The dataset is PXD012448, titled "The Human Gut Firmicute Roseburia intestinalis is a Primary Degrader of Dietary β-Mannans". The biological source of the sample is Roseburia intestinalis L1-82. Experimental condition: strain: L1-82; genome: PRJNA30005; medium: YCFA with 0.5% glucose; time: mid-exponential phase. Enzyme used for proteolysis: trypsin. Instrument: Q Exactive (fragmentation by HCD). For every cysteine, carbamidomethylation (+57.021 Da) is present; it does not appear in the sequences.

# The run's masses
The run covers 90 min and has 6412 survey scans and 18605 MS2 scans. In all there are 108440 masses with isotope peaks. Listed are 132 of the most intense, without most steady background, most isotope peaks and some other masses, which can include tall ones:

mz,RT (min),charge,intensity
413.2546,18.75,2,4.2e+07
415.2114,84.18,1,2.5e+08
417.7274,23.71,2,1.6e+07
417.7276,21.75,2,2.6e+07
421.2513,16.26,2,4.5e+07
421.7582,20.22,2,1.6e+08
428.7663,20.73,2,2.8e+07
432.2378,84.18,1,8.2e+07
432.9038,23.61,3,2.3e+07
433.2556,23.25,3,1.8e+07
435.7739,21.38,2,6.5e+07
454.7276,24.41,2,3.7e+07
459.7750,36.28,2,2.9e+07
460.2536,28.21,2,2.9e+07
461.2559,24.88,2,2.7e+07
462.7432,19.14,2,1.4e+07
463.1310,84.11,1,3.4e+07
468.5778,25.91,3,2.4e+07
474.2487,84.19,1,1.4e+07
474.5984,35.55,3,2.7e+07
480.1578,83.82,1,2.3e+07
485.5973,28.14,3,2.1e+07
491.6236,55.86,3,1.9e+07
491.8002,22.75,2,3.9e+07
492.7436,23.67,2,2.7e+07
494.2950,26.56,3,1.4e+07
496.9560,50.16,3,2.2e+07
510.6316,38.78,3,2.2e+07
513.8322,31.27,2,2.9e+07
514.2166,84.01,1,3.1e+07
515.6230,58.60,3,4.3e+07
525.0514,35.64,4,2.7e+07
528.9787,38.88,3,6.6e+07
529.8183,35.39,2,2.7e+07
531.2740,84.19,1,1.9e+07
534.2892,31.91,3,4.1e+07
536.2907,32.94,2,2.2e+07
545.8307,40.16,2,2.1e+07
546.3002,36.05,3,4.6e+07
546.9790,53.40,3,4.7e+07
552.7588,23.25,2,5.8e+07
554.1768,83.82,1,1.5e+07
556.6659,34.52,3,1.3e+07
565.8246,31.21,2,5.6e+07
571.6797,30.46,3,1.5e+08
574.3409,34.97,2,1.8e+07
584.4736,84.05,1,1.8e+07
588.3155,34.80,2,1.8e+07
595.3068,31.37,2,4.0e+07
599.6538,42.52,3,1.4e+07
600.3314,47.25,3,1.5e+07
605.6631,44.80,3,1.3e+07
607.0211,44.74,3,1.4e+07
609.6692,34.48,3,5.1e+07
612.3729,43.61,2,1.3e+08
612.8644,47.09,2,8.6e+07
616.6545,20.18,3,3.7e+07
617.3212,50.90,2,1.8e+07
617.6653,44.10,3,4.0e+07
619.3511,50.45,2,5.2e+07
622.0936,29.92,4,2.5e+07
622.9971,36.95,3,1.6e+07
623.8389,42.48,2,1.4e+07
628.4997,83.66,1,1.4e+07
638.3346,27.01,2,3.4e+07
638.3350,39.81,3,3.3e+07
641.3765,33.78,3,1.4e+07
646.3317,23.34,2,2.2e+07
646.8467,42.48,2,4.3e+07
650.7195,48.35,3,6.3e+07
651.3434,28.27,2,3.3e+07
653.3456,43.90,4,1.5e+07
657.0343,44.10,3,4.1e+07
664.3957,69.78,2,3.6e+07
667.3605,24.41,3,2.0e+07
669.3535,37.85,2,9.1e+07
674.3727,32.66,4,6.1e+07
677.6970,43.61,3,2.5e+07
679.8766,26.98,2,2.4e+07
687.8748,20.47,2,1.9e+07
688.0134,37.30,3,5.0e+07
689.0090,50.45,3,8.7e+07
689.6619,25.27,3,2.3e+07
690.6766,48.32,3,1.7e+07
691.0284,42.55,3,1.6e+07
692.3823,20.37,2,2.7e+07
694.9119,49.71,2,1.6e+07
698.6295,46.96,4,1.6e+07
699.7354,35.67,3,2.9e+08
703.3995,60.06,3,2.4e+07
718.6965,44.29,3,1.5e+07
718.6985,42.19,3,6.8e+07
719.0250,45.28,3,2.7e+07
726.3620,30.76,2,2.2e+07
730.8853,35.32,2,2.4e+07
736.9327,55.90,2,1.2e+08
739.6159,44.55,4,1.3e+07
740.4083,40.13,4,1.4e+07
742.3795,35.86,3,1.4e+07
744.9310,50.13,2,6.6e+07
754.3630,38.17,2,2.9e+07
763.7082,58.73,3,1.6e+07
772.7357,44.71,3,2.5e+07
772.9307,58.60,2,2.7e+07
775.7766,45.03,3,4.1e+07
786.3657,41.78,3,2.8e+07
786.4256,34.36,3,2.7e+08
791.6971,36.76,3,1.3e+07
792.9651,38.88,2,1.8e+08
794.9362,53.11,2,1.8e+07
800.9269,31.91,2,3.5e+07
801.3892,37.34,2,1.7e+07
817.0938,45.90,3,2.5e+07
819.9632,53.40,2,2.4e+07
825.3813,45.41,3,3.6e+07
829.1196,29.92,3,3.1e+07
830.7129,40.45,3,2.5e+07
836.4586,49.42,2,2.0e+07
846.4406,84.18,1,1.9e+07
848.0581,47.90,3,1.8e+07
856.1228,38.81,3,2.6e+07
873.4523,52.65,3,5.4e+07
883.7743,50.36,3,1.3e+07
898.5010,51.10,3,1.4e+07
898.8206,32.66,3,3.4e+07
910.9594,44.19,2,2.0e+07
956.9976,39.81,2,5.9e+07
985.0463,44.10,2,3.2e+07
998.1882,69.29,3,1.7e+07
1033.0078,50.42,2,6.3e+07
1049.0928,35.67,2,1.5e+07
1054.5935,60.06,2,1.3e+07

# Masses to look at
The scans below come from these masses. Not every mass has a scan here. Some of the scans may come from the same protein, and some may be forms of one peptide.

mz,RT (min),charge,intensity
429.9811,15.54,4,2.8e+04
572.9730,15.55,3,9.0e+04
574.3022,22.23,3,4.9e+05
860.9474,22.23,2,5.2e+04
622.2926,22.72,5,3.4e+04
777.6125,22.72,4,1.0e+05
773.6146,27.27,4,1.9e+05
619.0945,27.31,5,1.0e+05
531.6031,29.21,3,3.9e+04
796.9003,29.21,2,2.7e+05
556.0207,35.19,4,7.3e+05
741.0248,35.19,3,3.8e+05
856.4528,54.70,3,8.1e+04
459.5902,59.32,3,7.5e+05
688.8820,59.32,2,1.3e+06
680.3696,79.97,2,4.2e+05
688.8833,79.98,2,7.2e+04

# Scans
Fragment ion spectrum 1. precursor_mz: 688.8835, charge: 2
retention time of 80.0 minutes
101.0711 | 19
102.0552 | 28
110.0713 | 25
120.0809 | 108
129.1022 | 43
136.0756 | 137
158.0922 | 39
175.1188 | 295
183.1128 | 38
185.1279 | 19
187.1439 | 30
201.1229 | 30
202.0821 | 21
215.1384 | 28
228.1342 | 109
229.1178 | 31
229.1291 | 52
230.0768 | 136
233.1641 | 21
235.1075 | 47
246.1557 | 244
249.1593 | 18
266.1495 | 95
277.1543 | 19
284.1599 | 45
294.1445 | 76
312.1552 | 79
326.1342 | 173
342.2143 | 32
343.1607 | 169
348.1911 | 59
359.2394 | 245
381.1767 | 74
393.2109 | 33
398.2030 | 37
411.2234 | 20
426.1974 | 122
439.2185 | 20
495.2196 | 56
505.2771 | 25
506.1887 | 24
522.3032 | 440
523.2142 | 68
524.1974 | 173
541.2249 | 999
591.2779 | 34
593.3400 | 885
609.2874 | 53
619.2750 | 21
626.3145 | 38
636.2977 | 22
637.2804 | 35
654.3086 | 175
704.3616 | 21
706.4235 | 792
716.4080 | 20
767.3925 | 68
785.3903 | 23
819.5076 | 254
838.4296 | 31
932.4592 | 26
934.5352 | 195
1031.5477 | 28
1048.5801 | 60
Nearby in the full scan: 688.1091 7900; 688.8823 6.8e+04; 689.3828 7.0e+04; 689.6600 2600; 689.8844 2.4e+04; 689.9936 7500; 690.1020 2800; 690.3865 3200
Call: QSLNDLLAYLAR, 99%
Protein: Hemerythrin HHE cation binding domain protein (ROSINTL182_06046, C7G822)
Ion assignments: 175.1188 is y1, 246.1557 is y2, 359.2394 is y3, 522.3032 is y4, 593.3400 is y5, 706.4235 is y6, 819.5076 is y7, 934.5352 is y8, 1048.5801 is y9, 158.0922 is y1-NH3, 229.1291 is y2-NH3, 342.2143 is y3-NH3, 505.2771 is y4-NH3, 1031.5477 is y9-NH3, 312.1552 is b3-NH3, 426.1974 is b4-NH3, 541.2249 is b5-NH3, 654.3086 is b6-NH3, 767.3925 is b7-NH3, 838.4296 is b8-NH3, 101.0711 is a1, 183.1128 is SL-H2O internal, 185.1279 is LA internal, 201.1229 is SL internal, 202.0821 is ND-CO internal, 228.1342 is LN internal, 229.1178 is DL internal, 230.0768 is ND internal, 235.1075 is AY internal, 249.1593 is YL-CO internal, 277.1543 is YL internal, 343.1607 is LND internal, 348.1911 is LAY internal, 136.0756 is imm. Y

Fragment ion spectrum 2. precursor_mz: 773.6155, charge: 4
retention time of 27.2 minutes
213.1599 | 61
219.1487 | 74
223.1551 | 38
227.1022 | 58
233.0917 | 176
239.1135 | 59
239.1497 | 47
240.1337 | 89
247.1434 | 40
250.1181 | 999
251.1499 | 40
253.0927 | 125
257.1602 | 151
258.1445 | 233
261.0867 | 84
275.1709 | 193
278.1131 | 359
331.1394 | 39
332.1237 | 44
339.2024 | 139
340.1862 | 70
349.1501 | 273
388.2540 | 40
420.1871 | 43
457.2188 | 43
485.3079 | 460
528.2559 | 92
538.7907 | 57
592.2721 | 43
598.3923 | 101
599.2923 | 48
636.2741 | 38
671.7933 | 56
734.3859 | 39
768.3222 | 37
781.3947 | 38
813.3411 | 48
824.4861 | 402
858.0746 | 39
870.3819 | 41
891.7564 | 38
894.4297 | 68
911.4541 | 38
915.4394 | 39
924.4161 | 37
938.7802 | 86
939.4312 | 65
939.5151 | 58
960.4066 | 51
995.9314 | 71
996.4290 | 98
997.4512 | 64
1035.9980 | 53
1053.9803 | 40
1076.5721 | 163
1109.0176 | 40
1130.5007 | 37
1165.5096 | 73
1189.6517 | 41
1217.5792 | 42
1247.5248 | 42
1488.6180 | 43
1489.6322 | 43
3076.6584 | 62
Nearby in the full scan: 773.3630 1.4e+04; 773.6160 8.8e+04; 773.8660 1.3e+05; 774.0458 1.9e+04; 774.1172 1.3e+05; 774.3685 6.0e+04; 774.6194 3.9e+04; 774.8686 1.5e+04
Call: NYAATHFAHEEAYMEHIHDPELPIQK, 99%
Protein: Hemerythrin HHE cation binding domain protein (ROSINTL182_06046, C7G822)
Ion assignments: 275.1709 is y2, 388.2540 is y3, 485.3079 is y4, 598.3923 is y5, 824.4861 is y7, 939.5151 is y8, 1076.5721 is y9, 538.7907 is y9 2+, 1189.6517 is y10, 1217.5792 is y20 2+, 938.7802 is y24 3+, 278.1131 is b2, 349.1501 is b3, 420.1871 is b4, 636.2741 is b11 2+, 671.7933 is b12 2+, 1247.5248 is b21 2+, 257.1602 is y2-H2O, 258.1445 is y2-NH3, 261.0867 is b2-NH3, 331.1394 is b3-H2O, 332.1237 is b3-NH3, 996.4290 is b9-NH3, 1488.6180 is b13-NH3, 250.1181 is a2, 223.1551 is HI-CO internal, 227.1022 is PE internal, 239.1135 is TH internal, 251.1499 is HI internal, 253.0927 is HD internal, 339.2024 is PIQ internal, 340.1862 is PEL internal, 457.2188 is ATHF internal, 1489.6322 is b13-NH3 iso1

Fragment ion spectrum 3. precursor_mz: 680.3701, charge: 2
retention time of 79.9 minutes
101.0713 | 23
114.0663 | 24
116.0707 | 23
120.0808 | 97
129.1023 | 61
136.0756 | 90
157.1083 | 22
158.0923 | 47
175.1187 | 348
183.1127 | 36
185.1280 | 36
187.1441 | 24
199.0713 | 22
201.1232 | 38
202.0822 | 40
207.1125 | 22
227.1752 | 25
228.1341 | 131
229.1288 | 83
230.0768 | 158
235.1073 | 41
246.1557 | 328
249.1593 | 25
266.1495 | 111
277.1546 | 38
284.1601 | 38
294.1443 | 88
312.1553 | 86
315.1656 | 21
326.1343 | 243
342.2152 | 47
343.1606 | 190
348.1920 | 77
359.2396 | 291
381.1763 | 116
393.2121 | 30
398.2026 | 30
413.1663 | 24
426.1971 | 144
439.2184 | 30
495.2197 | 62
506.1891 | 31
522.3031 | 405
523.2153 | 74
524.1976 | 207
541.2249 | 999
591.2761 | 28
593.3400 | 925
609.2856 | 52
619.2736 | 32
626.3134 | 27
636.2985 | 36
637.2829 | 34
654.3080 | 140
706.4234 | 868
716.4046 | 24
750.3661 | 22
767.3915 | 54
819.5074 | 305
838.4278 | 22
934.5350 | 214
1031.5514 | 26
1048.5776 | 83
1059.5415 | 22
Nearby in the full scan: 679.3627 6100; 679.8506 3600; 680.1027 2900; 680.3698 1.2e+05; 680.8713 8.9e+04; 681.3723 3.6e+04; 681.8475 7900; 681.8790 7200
Compared with scan 1, this peptide measures about 17.03 Da lighter. The peaks in common include scan 1's y2, y3, y4, y5, y6, y7, y8 and y9.
Call: [-17.0265]-QSLNDLLAYLAR, 99%
Protein: Hemerythrin HHE cation binding domain protein (ROSINTL182_06046, C7G822)
Ion assignments: 175.1187 is y1, 246.1557 is y2, 359.2396 is y3, 522.3031 is y4, 593.3400 is y5, 706.4234 is y6, 819.5074 is y7, 934.5350 is y8, 1048.5776 is y9, 199.0713 is b2, 312.1553 is b3, 426.1971 is b4, 541.2249 is b5, 654.3080 is b6, 767.3915 is b7, 838.4278 is b8, 157.1083 is y1-H2O, 158.0923 is y1-NH3, 229.1288 is y2-NH3, 342.2152 is y3-NH3, 1031.5514 is y9-NH3, 294.1443 is b3-H2O, 523.2153 is b5-H2O, 524.1976 is b5-NH3, 636.2985 is b6-H2O, 637.2829 is b6-NH3, 750.3661 is b7-NH3, 284.1601 is a3, 398.2026 is a4, 626.3134 is a6, 183.1127 is SL-H2O internal, 185.1280 is LA internal, 201.1232 is SL internal, 202.0822 is ND-CO internal, 207.1125 is AY-CO internal, 227.1752 is LL internal, 228.1341 is LN internal, 230.0768 is ND internal, 235.1073 is AY internal, 249.1593 is YL-CO internal, 277.1546 is YL internal, 315.1656 is SLN internal, 343.1606 is LND internal, 348.1920 is LAY internal, 101.0713 is imm. Q, 136.0756 is imm. Y

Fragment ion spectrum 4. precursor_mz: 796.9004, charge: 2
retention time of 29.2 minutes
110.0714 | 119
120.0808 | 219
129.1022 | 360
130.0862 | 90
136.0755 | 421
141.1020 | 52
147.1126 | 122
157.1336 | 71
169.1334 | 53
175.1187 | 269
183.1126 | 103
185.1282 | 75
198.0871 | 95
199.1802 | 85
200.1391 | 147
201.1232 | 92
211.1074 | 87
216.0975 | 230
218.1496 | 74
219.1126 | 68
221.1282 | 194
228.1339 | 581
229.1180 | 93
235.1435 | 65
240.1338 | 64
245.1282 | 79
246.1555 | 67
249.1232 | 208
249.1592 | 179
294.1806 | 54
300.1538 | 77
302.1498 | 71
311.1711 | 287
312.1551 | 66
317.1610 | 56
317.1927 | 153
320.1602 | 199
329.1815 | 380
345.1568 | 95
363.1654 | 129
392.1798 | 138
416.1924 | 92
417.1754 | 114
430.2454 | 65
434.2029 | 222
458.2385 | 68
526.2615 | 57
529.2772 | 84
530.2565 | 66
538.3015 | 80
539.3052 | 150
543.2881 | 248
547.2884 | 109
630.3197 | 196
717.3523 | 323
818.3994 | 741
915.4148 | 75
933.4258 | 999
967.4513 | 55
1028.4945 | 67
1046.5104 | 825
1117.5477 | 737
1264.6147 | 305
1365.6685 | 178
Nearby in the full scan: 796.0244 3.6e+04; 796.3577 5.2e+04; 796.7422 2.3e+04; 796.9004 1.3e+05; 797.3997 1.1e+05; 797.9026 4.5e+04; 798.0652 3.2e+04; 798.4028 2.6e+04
Call: INTFALDTSSPEAAR, 99%
Protein: Hemerythrin HHE cation binding domain protein (ROSINTL182_06046, C7G822)
Ion assignments: 175.1187 is y1, 246.1555 is y2, 317.1927 is y3, 543.2881 is y5, 630.3197 is y6, 717.3523 is y7, 818.3994 is y8, 933.4258 is y9, 1046.5104 is y10, 1117.5477 is y11, 1264.6147 is y12, 1365.6685 is y13, 228.1339 is b2, 329.1815 is b3, 547.2884 is b5, 526.2615 is y5-NH3, 915.4148 is y9-H2O, 1028.4945 is y10-H2O, 211.1074 is b2-NH3, 311.1711 is b3-H2O, 312.1551 is b3-NH3, 458.2385 is b4-H2O, 529.2772 is b5-H2O, 530.2565 is b5-NH3, 200.1391 is a2, 157.1336 is AL-CO internal, 185.1282 is AL internal, 198.0871 is NT-H2O internal, 201.1232 is LD-CO internal, 216.0975 is NT internal, 219.1126 is FA internal, 221.1282 is TF-CO internal, 229.1180 is LD internal, 249.1232 is TF internal, 300.1538 is ALD internal, 302.1498 is TFA-H2O internal, 320.1602 is TFA internal, 345.1568 is NTF-H2O internal, 363.1654 is NTF internal, 434.2029 is NTFA internal, 120.0808 is imm. F

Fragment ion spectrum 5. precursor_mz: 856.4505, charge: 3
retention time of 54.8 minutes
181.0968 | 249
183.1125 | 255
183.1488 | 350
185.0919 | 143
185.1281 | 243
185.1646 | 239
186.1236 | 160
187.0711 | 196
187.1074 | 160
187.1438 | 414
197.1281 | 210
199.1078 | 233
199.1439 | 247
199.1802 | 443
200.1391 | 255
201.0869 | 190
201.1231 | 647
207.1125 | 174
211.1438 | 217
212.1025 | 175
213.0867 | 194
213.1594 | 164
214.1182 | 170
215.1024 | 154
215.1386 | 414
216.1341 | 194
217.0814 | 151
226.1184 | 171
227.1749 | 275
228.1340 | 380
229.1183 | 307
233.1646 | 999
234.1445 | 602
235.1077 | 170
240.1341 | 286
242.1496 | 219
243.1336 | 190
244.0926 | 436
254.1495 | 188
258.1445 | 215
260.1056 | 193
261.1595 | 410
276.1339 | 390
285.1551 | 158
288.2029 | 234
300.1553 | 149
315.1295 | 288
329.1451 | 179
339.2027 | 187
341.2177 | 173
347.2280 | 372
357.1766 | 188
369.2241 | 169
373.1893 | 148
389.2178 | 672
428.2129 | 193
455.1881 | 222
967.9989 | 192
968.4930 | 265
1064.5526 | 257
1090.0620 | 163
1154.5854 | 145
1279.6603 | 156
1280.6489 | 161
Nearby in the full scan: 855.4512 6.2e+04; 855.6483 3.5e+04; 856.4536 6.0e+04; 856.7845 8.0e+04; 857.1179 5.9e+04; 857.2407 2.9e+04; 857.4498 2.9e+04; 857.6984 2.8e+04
Call: LFQMINEAIDLSKESSDISVISK, 90%
Protein: Hemerythrin HHE cation binding domain protein (ROSINTL182_06046, C7G822)
Ion assignments: 234.1445 is y2, 347.2280 is y3, 1064.5526 is y10, 967.9989 is y18 2+, 1090.0620 is y20 2+, 261.1595 is b2, 389.2178 is b3, 216.1341 is y2-H2O, 215.1386 is y4-NH3 2+, 233.1646 is a2, 300.1553 is AID internal, 315.1295 is NEA internal, 357.1766 is INE internal, 373.1893 is QMI internal, 428.2129 is INEA internal, 968.4930 is y18 2+ iso1

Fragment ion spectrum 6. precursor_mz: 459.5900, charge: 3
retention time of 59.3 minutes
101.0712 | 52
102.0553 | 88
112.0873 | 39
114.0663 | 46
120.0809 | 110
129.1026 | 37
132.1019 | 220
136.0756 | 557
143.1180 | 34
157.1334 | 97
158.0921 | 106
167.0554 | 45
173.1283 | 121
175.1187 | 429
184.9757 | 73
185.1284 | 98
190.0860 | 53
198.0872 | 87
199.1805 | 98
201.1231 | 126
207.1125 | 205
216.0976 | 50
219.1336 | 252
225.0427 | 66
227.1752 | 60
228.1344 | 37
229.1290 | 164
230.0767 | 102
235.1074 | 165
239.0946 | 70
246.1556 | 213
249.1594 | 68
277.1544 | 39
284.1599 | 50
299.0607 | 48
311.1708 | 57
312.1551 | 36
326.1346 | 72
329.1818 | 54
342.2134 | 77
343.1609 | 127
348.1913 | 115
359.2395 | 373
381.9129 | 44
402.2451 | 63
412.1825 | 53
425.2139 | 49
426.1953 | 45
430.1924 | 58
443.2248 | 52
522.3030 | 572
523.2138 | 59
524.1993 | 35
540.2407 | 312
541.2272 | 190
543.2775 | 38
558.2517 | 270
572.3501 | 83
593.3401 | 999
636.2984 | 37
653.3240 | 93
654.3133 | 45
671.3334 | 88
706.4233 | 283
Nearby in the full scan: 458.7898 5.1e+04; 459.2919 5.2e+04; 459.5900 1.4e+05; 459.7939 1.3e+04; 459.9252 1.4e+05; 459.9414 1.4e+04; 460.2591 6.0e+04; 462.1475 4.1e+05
Same neutral mass as scan 1, in a different charge state, but 21 min earlier. The peaks in common include scan 1's y1, y2, y3, y4, y5 and y6.
Call: QSLNDLLAYLAR, 99%
Protein: Hemerythrin HHE cation binding domain protein (ROSINTL182_06046, C7G822)
Ion assignments: 175.1187 is y1, 246.1556 is y2, 359.2395 is y3, 522.3030 is y4, 593.3401 is y5, 706.4233 is y6, 216.0976 is b2, 329.1818 is b3, 443.2248 is b4, 558.2517 is b5, 671.3334 is b6, 158.0921 is y1-NH3, 229.1290 is y2-NH3, 342.2134 is y3-NH3, 198.0872 is b2-H2O, 311.1708 is b3-H2O, 312.1551 is b3-NH3, 425.2139 is b4-H2O, 426.1953 is b4-NH3, 540.2407 is b5-H2O, 541.2272 is b5-NH3, 653.3240 is b6-H2O, 654.3133 is b6-NH3, 101.0712 is a1, 157.1334 is LA-CO internal, 173.1283 is SL-CO internal, 185.1284 is LA internal, 199.1805 is LL-CO internal, 201.1231 is SL internal, 207.1125 is AY-CO internal, 227.1752 is LL internal, 228.1344 is LN internal, 230.0767 is ND internal, 235.1074 is AY internal, 249.1594 is YL-CO internal, 277.1544 is YL internal, 343.1609 is LND internal, 348.1913 is LAY internal, 430.1924 is SLND internal, 112.0873 is imm. R-NH3, 136.0756 is imm. Y

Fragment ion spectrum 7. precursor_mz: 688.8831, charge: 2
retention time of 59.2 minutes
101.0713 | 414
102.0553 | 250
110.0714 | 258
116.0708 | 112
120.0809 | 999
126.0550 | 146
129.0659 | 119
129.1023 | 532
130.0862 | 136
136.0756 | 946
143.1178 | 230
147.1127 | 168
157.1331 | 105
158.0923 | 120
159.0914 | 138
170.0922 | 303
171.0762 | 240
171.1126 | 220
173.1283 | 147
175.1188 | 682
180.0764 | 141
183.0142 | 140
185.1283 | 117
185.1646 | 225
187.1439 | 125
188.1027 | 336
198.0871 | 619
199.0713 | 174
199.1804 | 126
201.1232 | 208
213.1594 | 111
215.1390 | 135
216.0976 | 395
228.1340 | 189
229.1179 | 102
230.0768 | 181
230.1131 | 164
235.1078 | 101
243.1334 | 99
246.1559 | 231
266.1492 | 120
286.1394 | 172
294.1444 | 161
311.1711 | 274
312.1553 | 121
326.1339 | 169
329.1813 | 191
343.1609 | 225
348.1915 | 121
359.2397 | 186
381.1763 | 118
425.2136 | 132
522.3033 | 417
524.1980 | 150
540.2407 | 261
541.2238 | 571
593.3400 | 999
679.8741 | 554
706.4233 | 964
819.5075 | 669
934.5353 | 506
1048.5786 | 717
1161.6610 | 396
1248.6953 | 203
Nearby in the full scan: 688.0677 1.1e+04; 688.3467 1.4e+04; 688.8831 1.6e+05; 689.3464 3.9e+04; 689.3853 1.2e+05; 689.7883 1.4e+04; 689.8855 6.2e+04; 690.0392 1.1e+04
The same precursor as scan 1, but 21 min earlier. Shared peaks include that scan's y2, y3, y4, y5, y6, y7, y8 and y9.
Call: QSLNDLLAYLAR, 99%
Protein: Hemerythrin HHE cation binding domain protein (ROSINTL182_06046, C7G822)
Ion assignments: 175.1188 is y1, 246.1559 is y2, 359.2397 is y3, 522.3033 is y4, 593.3400 is y5, 706.4233 is y6, 819.5075 is y7, 934.5353 is y8, 1048.5786 is y9, 1161.6610 is y10, 1248.6953 is y11, 216.0976 is b2, 329.1813 is b3, 158.0923 is y1-NH3, 198.0871 is b2-H2O, 199.0713 is b2-NH3, 311.1711 is b3-H2O, 312.1553 is b3-NH3, 425.2136 is b4-H2O, 540.2407 is b5-H2O, 541.2238 is b5-NH3, 101.0713 is a1, 188.1027 is a2, 679.8741 is parent-H2O 2+, 157.1331 is LA-CO internal, 173.1283 is SL-CO internal, 185.1283 is LA internal, 201.1232 is SL internal, 228.1340 is LN internal, 229.1179 is DL internal, 230.0768 is ND internal, 235.1078 is AY internal, 343.1609 is LND internal, 348.1915 is LAY internal, 136.0756 is imm. Y

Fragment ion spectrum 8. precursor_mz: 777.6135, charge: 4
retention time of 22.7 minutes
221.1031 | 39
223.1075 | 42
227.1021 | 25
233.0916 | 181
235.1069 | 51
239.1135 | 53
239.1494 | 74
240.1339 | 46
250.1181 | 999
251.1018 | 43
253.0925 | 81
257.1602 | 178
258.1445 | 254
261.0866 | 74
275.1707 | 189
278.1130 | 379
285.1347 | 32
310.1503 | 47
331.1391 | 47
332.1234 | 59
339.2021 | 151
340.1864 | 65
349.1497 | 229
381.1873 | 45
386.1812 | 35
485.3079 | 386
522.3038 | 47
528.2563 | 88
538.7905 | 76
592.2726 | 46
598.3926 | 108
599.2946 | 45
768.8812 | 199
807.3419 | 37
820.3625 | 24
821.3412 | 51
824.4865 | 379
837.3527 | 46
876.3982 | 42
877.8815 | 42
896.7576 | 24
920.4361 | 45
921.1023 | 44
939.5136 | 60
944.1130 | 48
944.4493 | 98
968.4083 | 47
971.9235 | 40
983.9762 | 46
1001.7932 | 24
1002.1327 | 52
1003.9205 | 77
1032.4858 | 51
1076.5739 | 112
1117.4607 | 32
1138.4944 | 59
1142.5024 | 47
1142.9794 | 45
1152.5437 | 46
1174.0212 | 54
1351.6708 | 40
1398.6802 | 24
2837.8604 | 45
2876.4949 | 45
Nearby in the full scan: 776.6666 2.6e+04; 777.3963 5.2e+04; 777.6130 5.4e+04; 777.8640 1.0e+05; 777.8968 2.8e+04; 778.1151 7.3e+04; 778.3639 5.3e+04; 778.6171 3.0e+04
Compared with scan 2, the neutral mass is about 15.99 Da heavier. The peaks in common include scan 2's b3, y2, y4, y5, y7, y8, y9 and y9 2+. Shifted by that mass, divided by the ion's charge: that scan's y24 3+ to 944.1130.
Call: NYAATHFAHEEAYM[+15.9949]EHIHDPELPIQK, 90%
Protein: Hemerythrin HHE cation binding domain protein (ROSINTL182_06046, C7G822)
Ion assignments: 275.1707 is y2, 485.3079 is y4, 598.3926 is y5, 824.4865 is y7, 939.5136 is y8, 1076.5739 is y9, 538.7905 is y9 2+, 896.7576 is y22 3+, 920.4361 is y23 3+, 944.1130 is y24 3+, 278.1130 is b2, 349.1497 is b3, 876.3982 is b8, 1142.5024 is b10, 837.3527 is b21 3+, 257.1602 is y2-H2O, 258.1445 is y2-NH3, 261.0866 is b2-NH3, 331.1391 is b3-H2O, 332.1234 is b3-NH3, 250.1181 is a2, 221.1031 is TH-H2O internal, 227.1021 is PE internal, 235.1069 is YA internal, 239.1135 is TH internal, 253.0925 is HD internal, 285.1347 is HF internal, 310.1503 is ATH internal, 339.2021 is PIQ internal, 340.1864 is PEL internal, 381.1873 is AATH internal, 386.1812 is THF internal, 944.4493 is y24 3+ iso1

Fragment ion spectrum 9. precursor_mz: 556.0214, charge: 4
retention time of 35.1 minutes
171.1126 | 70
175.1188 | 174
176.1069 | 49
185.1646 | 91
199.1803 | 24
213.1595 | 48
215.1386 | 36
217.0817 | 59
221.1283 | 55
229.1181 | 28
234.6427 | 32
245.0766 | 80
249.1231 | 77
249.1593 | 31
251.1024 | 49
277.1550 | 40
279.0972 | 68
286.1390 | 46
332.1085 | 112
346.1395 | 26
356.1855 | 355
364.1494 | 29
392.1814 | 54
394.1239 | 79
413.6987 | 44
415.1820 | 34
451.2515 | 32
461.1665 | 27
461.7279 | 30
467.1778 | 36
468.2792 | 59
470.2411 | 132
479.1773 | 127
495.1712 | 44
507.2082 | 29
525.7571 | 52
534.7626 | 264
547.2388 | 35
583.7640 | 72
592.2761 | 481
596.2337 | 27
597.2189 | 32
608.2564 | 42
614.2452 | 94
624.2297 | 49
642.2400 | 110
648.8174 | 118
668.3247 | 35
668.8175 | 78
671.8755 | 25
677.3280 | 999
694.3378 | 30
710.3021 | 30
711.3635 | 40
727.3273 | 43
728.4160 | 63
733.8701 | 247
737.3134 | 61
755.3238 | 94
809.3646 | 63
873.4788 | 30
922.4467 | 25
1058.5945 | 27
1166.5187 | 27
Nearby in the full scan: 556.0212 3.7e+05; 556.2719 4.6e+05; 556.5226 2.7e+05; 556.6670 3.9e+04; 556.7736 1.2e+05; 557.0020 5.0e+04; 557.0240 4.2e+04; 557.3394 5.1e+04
Call: FTDDYLIGIDEIDNEHRR, 99%
Protein: Hemerythrin HHE cation binding domain protein (ROSINTL182_06046, C7G822)
Ion assignments: 175.1188 is y1, 468.2792 is y3, 234.6427 is y3 2+, 711.3635 is y5, 356.1855 is y5 2+, 413.6987 is y6 2+, 470.2411 is y7 2+, 534.7626 is y8 2+, 592.2761 is y9 2+, 648.8174 is y10 2+, 677.3280 is y11 2+, 733.8701 is y12 2+, 249.1231 is b2, 364.1494 is b3, 479.1773 is b4, 642.2400 is b5, 755.3238 is b6, 451.2515 is y3-NH3, 694.3378 is y5-NH3, 809.3646 is y6-NH3, 922.4467 is y7-NH3, 461.7279 is y7-NH3 2+, 525.7571 is y8-H2O 2+, 1166.5187 is y9-NH3, 583.7640 is y9-NH3 2+, 668.3247 is y11-H2O 2+, 668.8175 is y11-NH3 2+, 346.1395 is b3-H2O, 461.1665 is b4-H2O, 624.2297 is b5-H2O, 737.3134 is b6-H2O, 221.1283 is a2, 614.2452 is a5, 727.3273 is a6, 171.1126 is IG internal, 217.0817 is TD internal, 229.1181 is ID internal, 245.0766 is DE internal, 249.1593 is YL-CO internal, 251.1024 is DY-CO internal, 277.1550 is YL internal, 279.0972 is DY internal, 286.1390 is GID internal, 332.1085 is TDD internal, 392.1814 is DYL internal, 394.1239 is DDY internal, 415.1820 is GIDE internal, 495.1712 is TDDY internal, 507.2082 is DDYL internal

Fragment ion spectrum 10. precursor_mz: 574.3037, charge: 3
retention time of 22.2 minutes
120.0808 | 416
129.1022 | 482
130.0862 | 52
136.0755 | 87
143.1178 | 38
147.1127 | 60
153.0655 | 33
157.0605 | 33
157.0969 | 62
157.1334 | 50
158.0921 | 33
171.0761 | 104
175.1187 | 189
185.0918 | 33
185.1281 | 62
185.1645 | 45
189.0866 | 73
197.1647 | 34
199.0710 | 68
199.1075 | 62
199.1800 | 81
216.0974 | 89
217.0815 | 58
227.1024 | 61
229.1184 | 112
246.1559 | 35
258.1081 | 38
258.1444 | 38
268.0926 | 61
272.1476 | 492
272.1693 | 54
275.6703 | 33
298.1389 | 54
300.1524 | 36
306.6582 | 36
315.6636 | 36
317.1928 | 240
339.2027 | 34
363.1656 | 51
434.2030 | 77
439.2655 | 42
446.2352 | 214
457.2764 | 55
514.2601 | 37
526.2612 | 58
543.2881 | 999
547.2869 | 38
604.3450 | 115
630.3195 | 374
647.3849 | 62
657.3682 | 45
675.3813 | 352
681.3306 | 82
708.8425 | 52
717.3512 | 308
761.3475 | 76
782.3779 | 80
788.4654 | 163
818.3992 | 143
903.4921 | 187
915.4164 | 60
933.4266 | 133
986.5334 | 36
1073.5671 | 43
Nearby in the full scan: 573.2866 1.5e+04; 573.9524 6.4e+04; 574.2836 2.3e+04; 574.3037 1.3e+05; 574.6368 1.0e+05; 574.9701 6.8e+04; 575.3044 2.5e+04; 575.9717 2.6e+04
Relative to scan 4, the neutral mass is about 128.10 Da heavier. The peaks in common include that scan's y1, y2, y3, y5, y6, y7, y8 and y9. Moved by the same mass: scan 4's b3 to 457.2764 (b4 here), b5 to 675.3813 (b6 here).
Call: KINTFALDTSSPEAAR, 99%
Protein: Hemerythrin HHE cation binding domain protein (ROSINTL182_06046, C7G822)
Ion assignments: 175.1187 is y1, 246.1559 is y2, 317.1928 is y3, 446.2352 is y4, 543.2881 is y5, 272.1476 is y5 2+, 630.3195 is y6, 315.6636 is y6 2+, 717.3512 is y7, 818.3992 is y8, 933.4266 is y9, 457.2764 is b4, 604.3450 is b5, 675.3813 is b6, 788.4654 is b7, 903.4921 is b8, 158.0921 is y1-NH3, 526.2612 is y5-NH3, 306.6582 is y6-H2O 2+, 915.4164 is y9-H2O, 339.2027 is b3-NH3, 439.2655 is b4-H2O, 657.3682 is b6-H2O, 986.5334 is b9-H2O, 1073.5671 is b10-H2O, 647.3849 is a6, 157.0969 is SP-CO internal, 157.1334 is AL-CO internal, 171.0761 is TS-H2O internal, 185.0918 is SP internal, 185.1281 is AL internal, 189.0866 is TS internal, 199.0710 is DT-H2O internal, 199.1075 is PE-CO internal, 216.0974 is NT internal, 217.0815 is DT internal, 227.1024 is PE internal, 229.1184 is LD internal, 298.1389 is PEA internal, 300.1524 is ALD internal, 363.1656 is NTF internal, 434.2030 is NTFA internal, 120.0808 is imm. F

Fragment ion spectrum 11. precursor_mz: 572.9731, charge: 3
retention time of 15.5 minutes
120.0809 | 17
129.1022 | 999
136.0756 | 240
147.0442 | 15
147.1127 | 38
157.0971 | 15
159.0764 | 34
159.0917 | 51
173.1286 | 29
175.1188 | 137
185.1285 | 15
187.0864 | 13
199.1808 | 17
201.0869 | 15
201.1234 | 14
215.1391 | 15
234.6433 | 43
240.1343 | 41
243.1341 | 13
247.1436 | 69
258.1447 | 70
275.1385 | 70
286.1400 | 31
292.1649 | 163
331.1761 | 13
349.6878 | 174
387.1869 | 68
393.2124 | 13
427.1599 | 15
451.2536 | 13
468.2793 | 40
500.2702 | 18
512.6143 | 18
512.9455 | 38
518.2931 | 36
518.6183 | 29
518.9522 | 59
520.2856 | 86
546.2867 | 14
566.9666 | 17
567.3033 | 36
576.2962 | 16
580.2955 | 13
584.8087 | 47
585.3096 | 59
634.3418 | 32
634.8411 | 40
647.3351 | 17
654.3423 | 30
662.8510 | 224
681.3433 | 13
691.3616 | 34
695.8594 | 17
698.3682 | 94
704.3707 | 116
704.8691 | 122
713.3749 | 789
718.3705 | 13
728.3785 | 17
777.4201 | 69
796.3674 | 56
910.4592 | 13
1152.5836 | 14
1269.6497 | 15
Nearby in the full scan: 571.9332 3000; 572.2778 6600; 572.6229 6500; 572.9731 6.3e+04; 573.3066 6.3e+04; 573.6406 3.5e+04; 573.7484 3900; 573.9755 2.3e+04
Call: YKTGVELIDTEHRR, 99%
Protein: Hemerythrin HHE cation binding domain protein (ROSINTL182_06046, C7G822)
Ion assignments: 175.1188 is y1, 468.2793 is y3, 234.6433 is y3 2+, 698.3682 is y5, 349.6878 is y5 2+, 520.2856 is y8 2+, 584.8087 is y9 2+, 634.3418 is y10 2+, 662.8510 is y11 2+, 713.3749 is y12 2+, 777.4201 is y13 2+, 518.6183 is y13 3+, 292.1649 is b2, 393.2124 is b3, 451.2536 is y3-NH3, 580.2955 is y4-NH3, 681.3433 is y5-NH3, 796.3674 is y6-NH3, 576.2962 is y9-NH3 2+, 654.3423 is y11-NH3 2+, 704.3707 is y12-H2O 2+, 275.1385 is b2-NH3, 566.9666 is parent-H2O 3+, 129.1022 is GV-CO internal, 157.0971 is GV internal, 159.0764 is TG internal, 215.1391 is EL-CO internal, 240.1343 is TGV-H2O internal, 243.1341 is EL internal, 258.1447 is TGV internal, 286.1400 is GVE internal, 387.1869 is TGVE internal, 136.0756 is imm. Y, 585.3096 is y9 2+ iso1, 634.8411 is y10 2+ iso1, 704.8691 is y12-H2O 2+ iso1

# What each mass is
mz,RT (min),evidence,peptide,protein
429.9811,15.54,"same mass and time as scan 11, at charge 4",YKTGVELIDTEHRR,Hemerythrin HHE cation binding domain protein (C7G822)
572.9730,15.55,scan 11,YKTGVELIDTEHRR,Hemerythrin HHE cation binding domain protein (C7G822)
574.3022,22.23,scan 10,KINTFALDTSSPEAAR,Hemerythrin HHE cation binding domain protein (C7G822)
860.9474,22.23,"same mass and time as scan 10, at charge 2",KINTFALDTSSPEAAR,Hemerythrin HHE cation binding domain protein (C7G822)
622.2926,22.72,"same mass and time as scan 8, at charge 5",NYAATHFAHEEAYM[+15.9949]EHIHDPELPIQK,Hemerythrin HHE cation binding domain protein (C7G822)
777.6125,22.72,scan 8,NYAATHFAHEEAYM[+15.9949]EHIHDPELPIQK,Hemerythrin HHE cation binding domain protein (C7G822)
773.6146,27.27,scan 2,NYAATHFAHEEAYMEHIHDPELPIQK,Hemerythrin HHE cation binding domain protein (C7G822)
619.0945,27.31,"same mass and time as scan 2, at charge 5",NYAATHFAHEEAYMEHIHDPELPIQK,Hemerythrin HHE cation binding domain protein (C7G822)
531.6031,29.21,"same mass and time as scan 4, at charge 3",INTFALDTSSPEAAR,Hemerythrin HHE cation binding domain protein (C7G822)
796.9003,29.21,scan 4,INTFALDTSSPEAAR,Hemerythrin HHE cation binding domain protein (C7G822)
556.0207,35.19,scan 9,FTDDYLIGIDEIDNEHRR,Hemerythrin HHE cation binding domain protein (C7G822)
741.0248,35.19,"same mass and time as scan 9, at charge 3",FTDDYLIGIDEIDNEHRR,Hemerythrin HHE cation binding domain protein (C7G822)
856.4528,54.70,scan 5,LFQMINEAIDLSKESSDISVISK,Hemerythrin HHE cation binding domain protein (C7G822)
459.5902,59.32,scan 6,QSLNDLLAYLAR,Hemerythrin HHE cation binding domain protein (C7G822)
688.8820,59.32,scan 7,QSLNDLLAYLAR,Hemerythrin HHE cation binding domain protein (C7G822)
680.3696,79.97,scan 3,[-17.0265]-QSLNDLLAYLAR,Hemerythrin HHE cation binding domain protein (C7G822)
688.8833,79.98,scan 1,QSLNDLLAYLAR,Hemerythrin HHE cation binding domain protein (C7G822)

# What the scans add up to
- Scans 1, 2, 3, 4, 5, 6, 7, 8, 9, 10 and 11: 7 peptides of Hemerythrin HHE cation binding domain protein (ROSINTL182_06046, C7G822). These scans cover residues 27-67, 75-100, 109-136 and 169-182 of its 303 residues.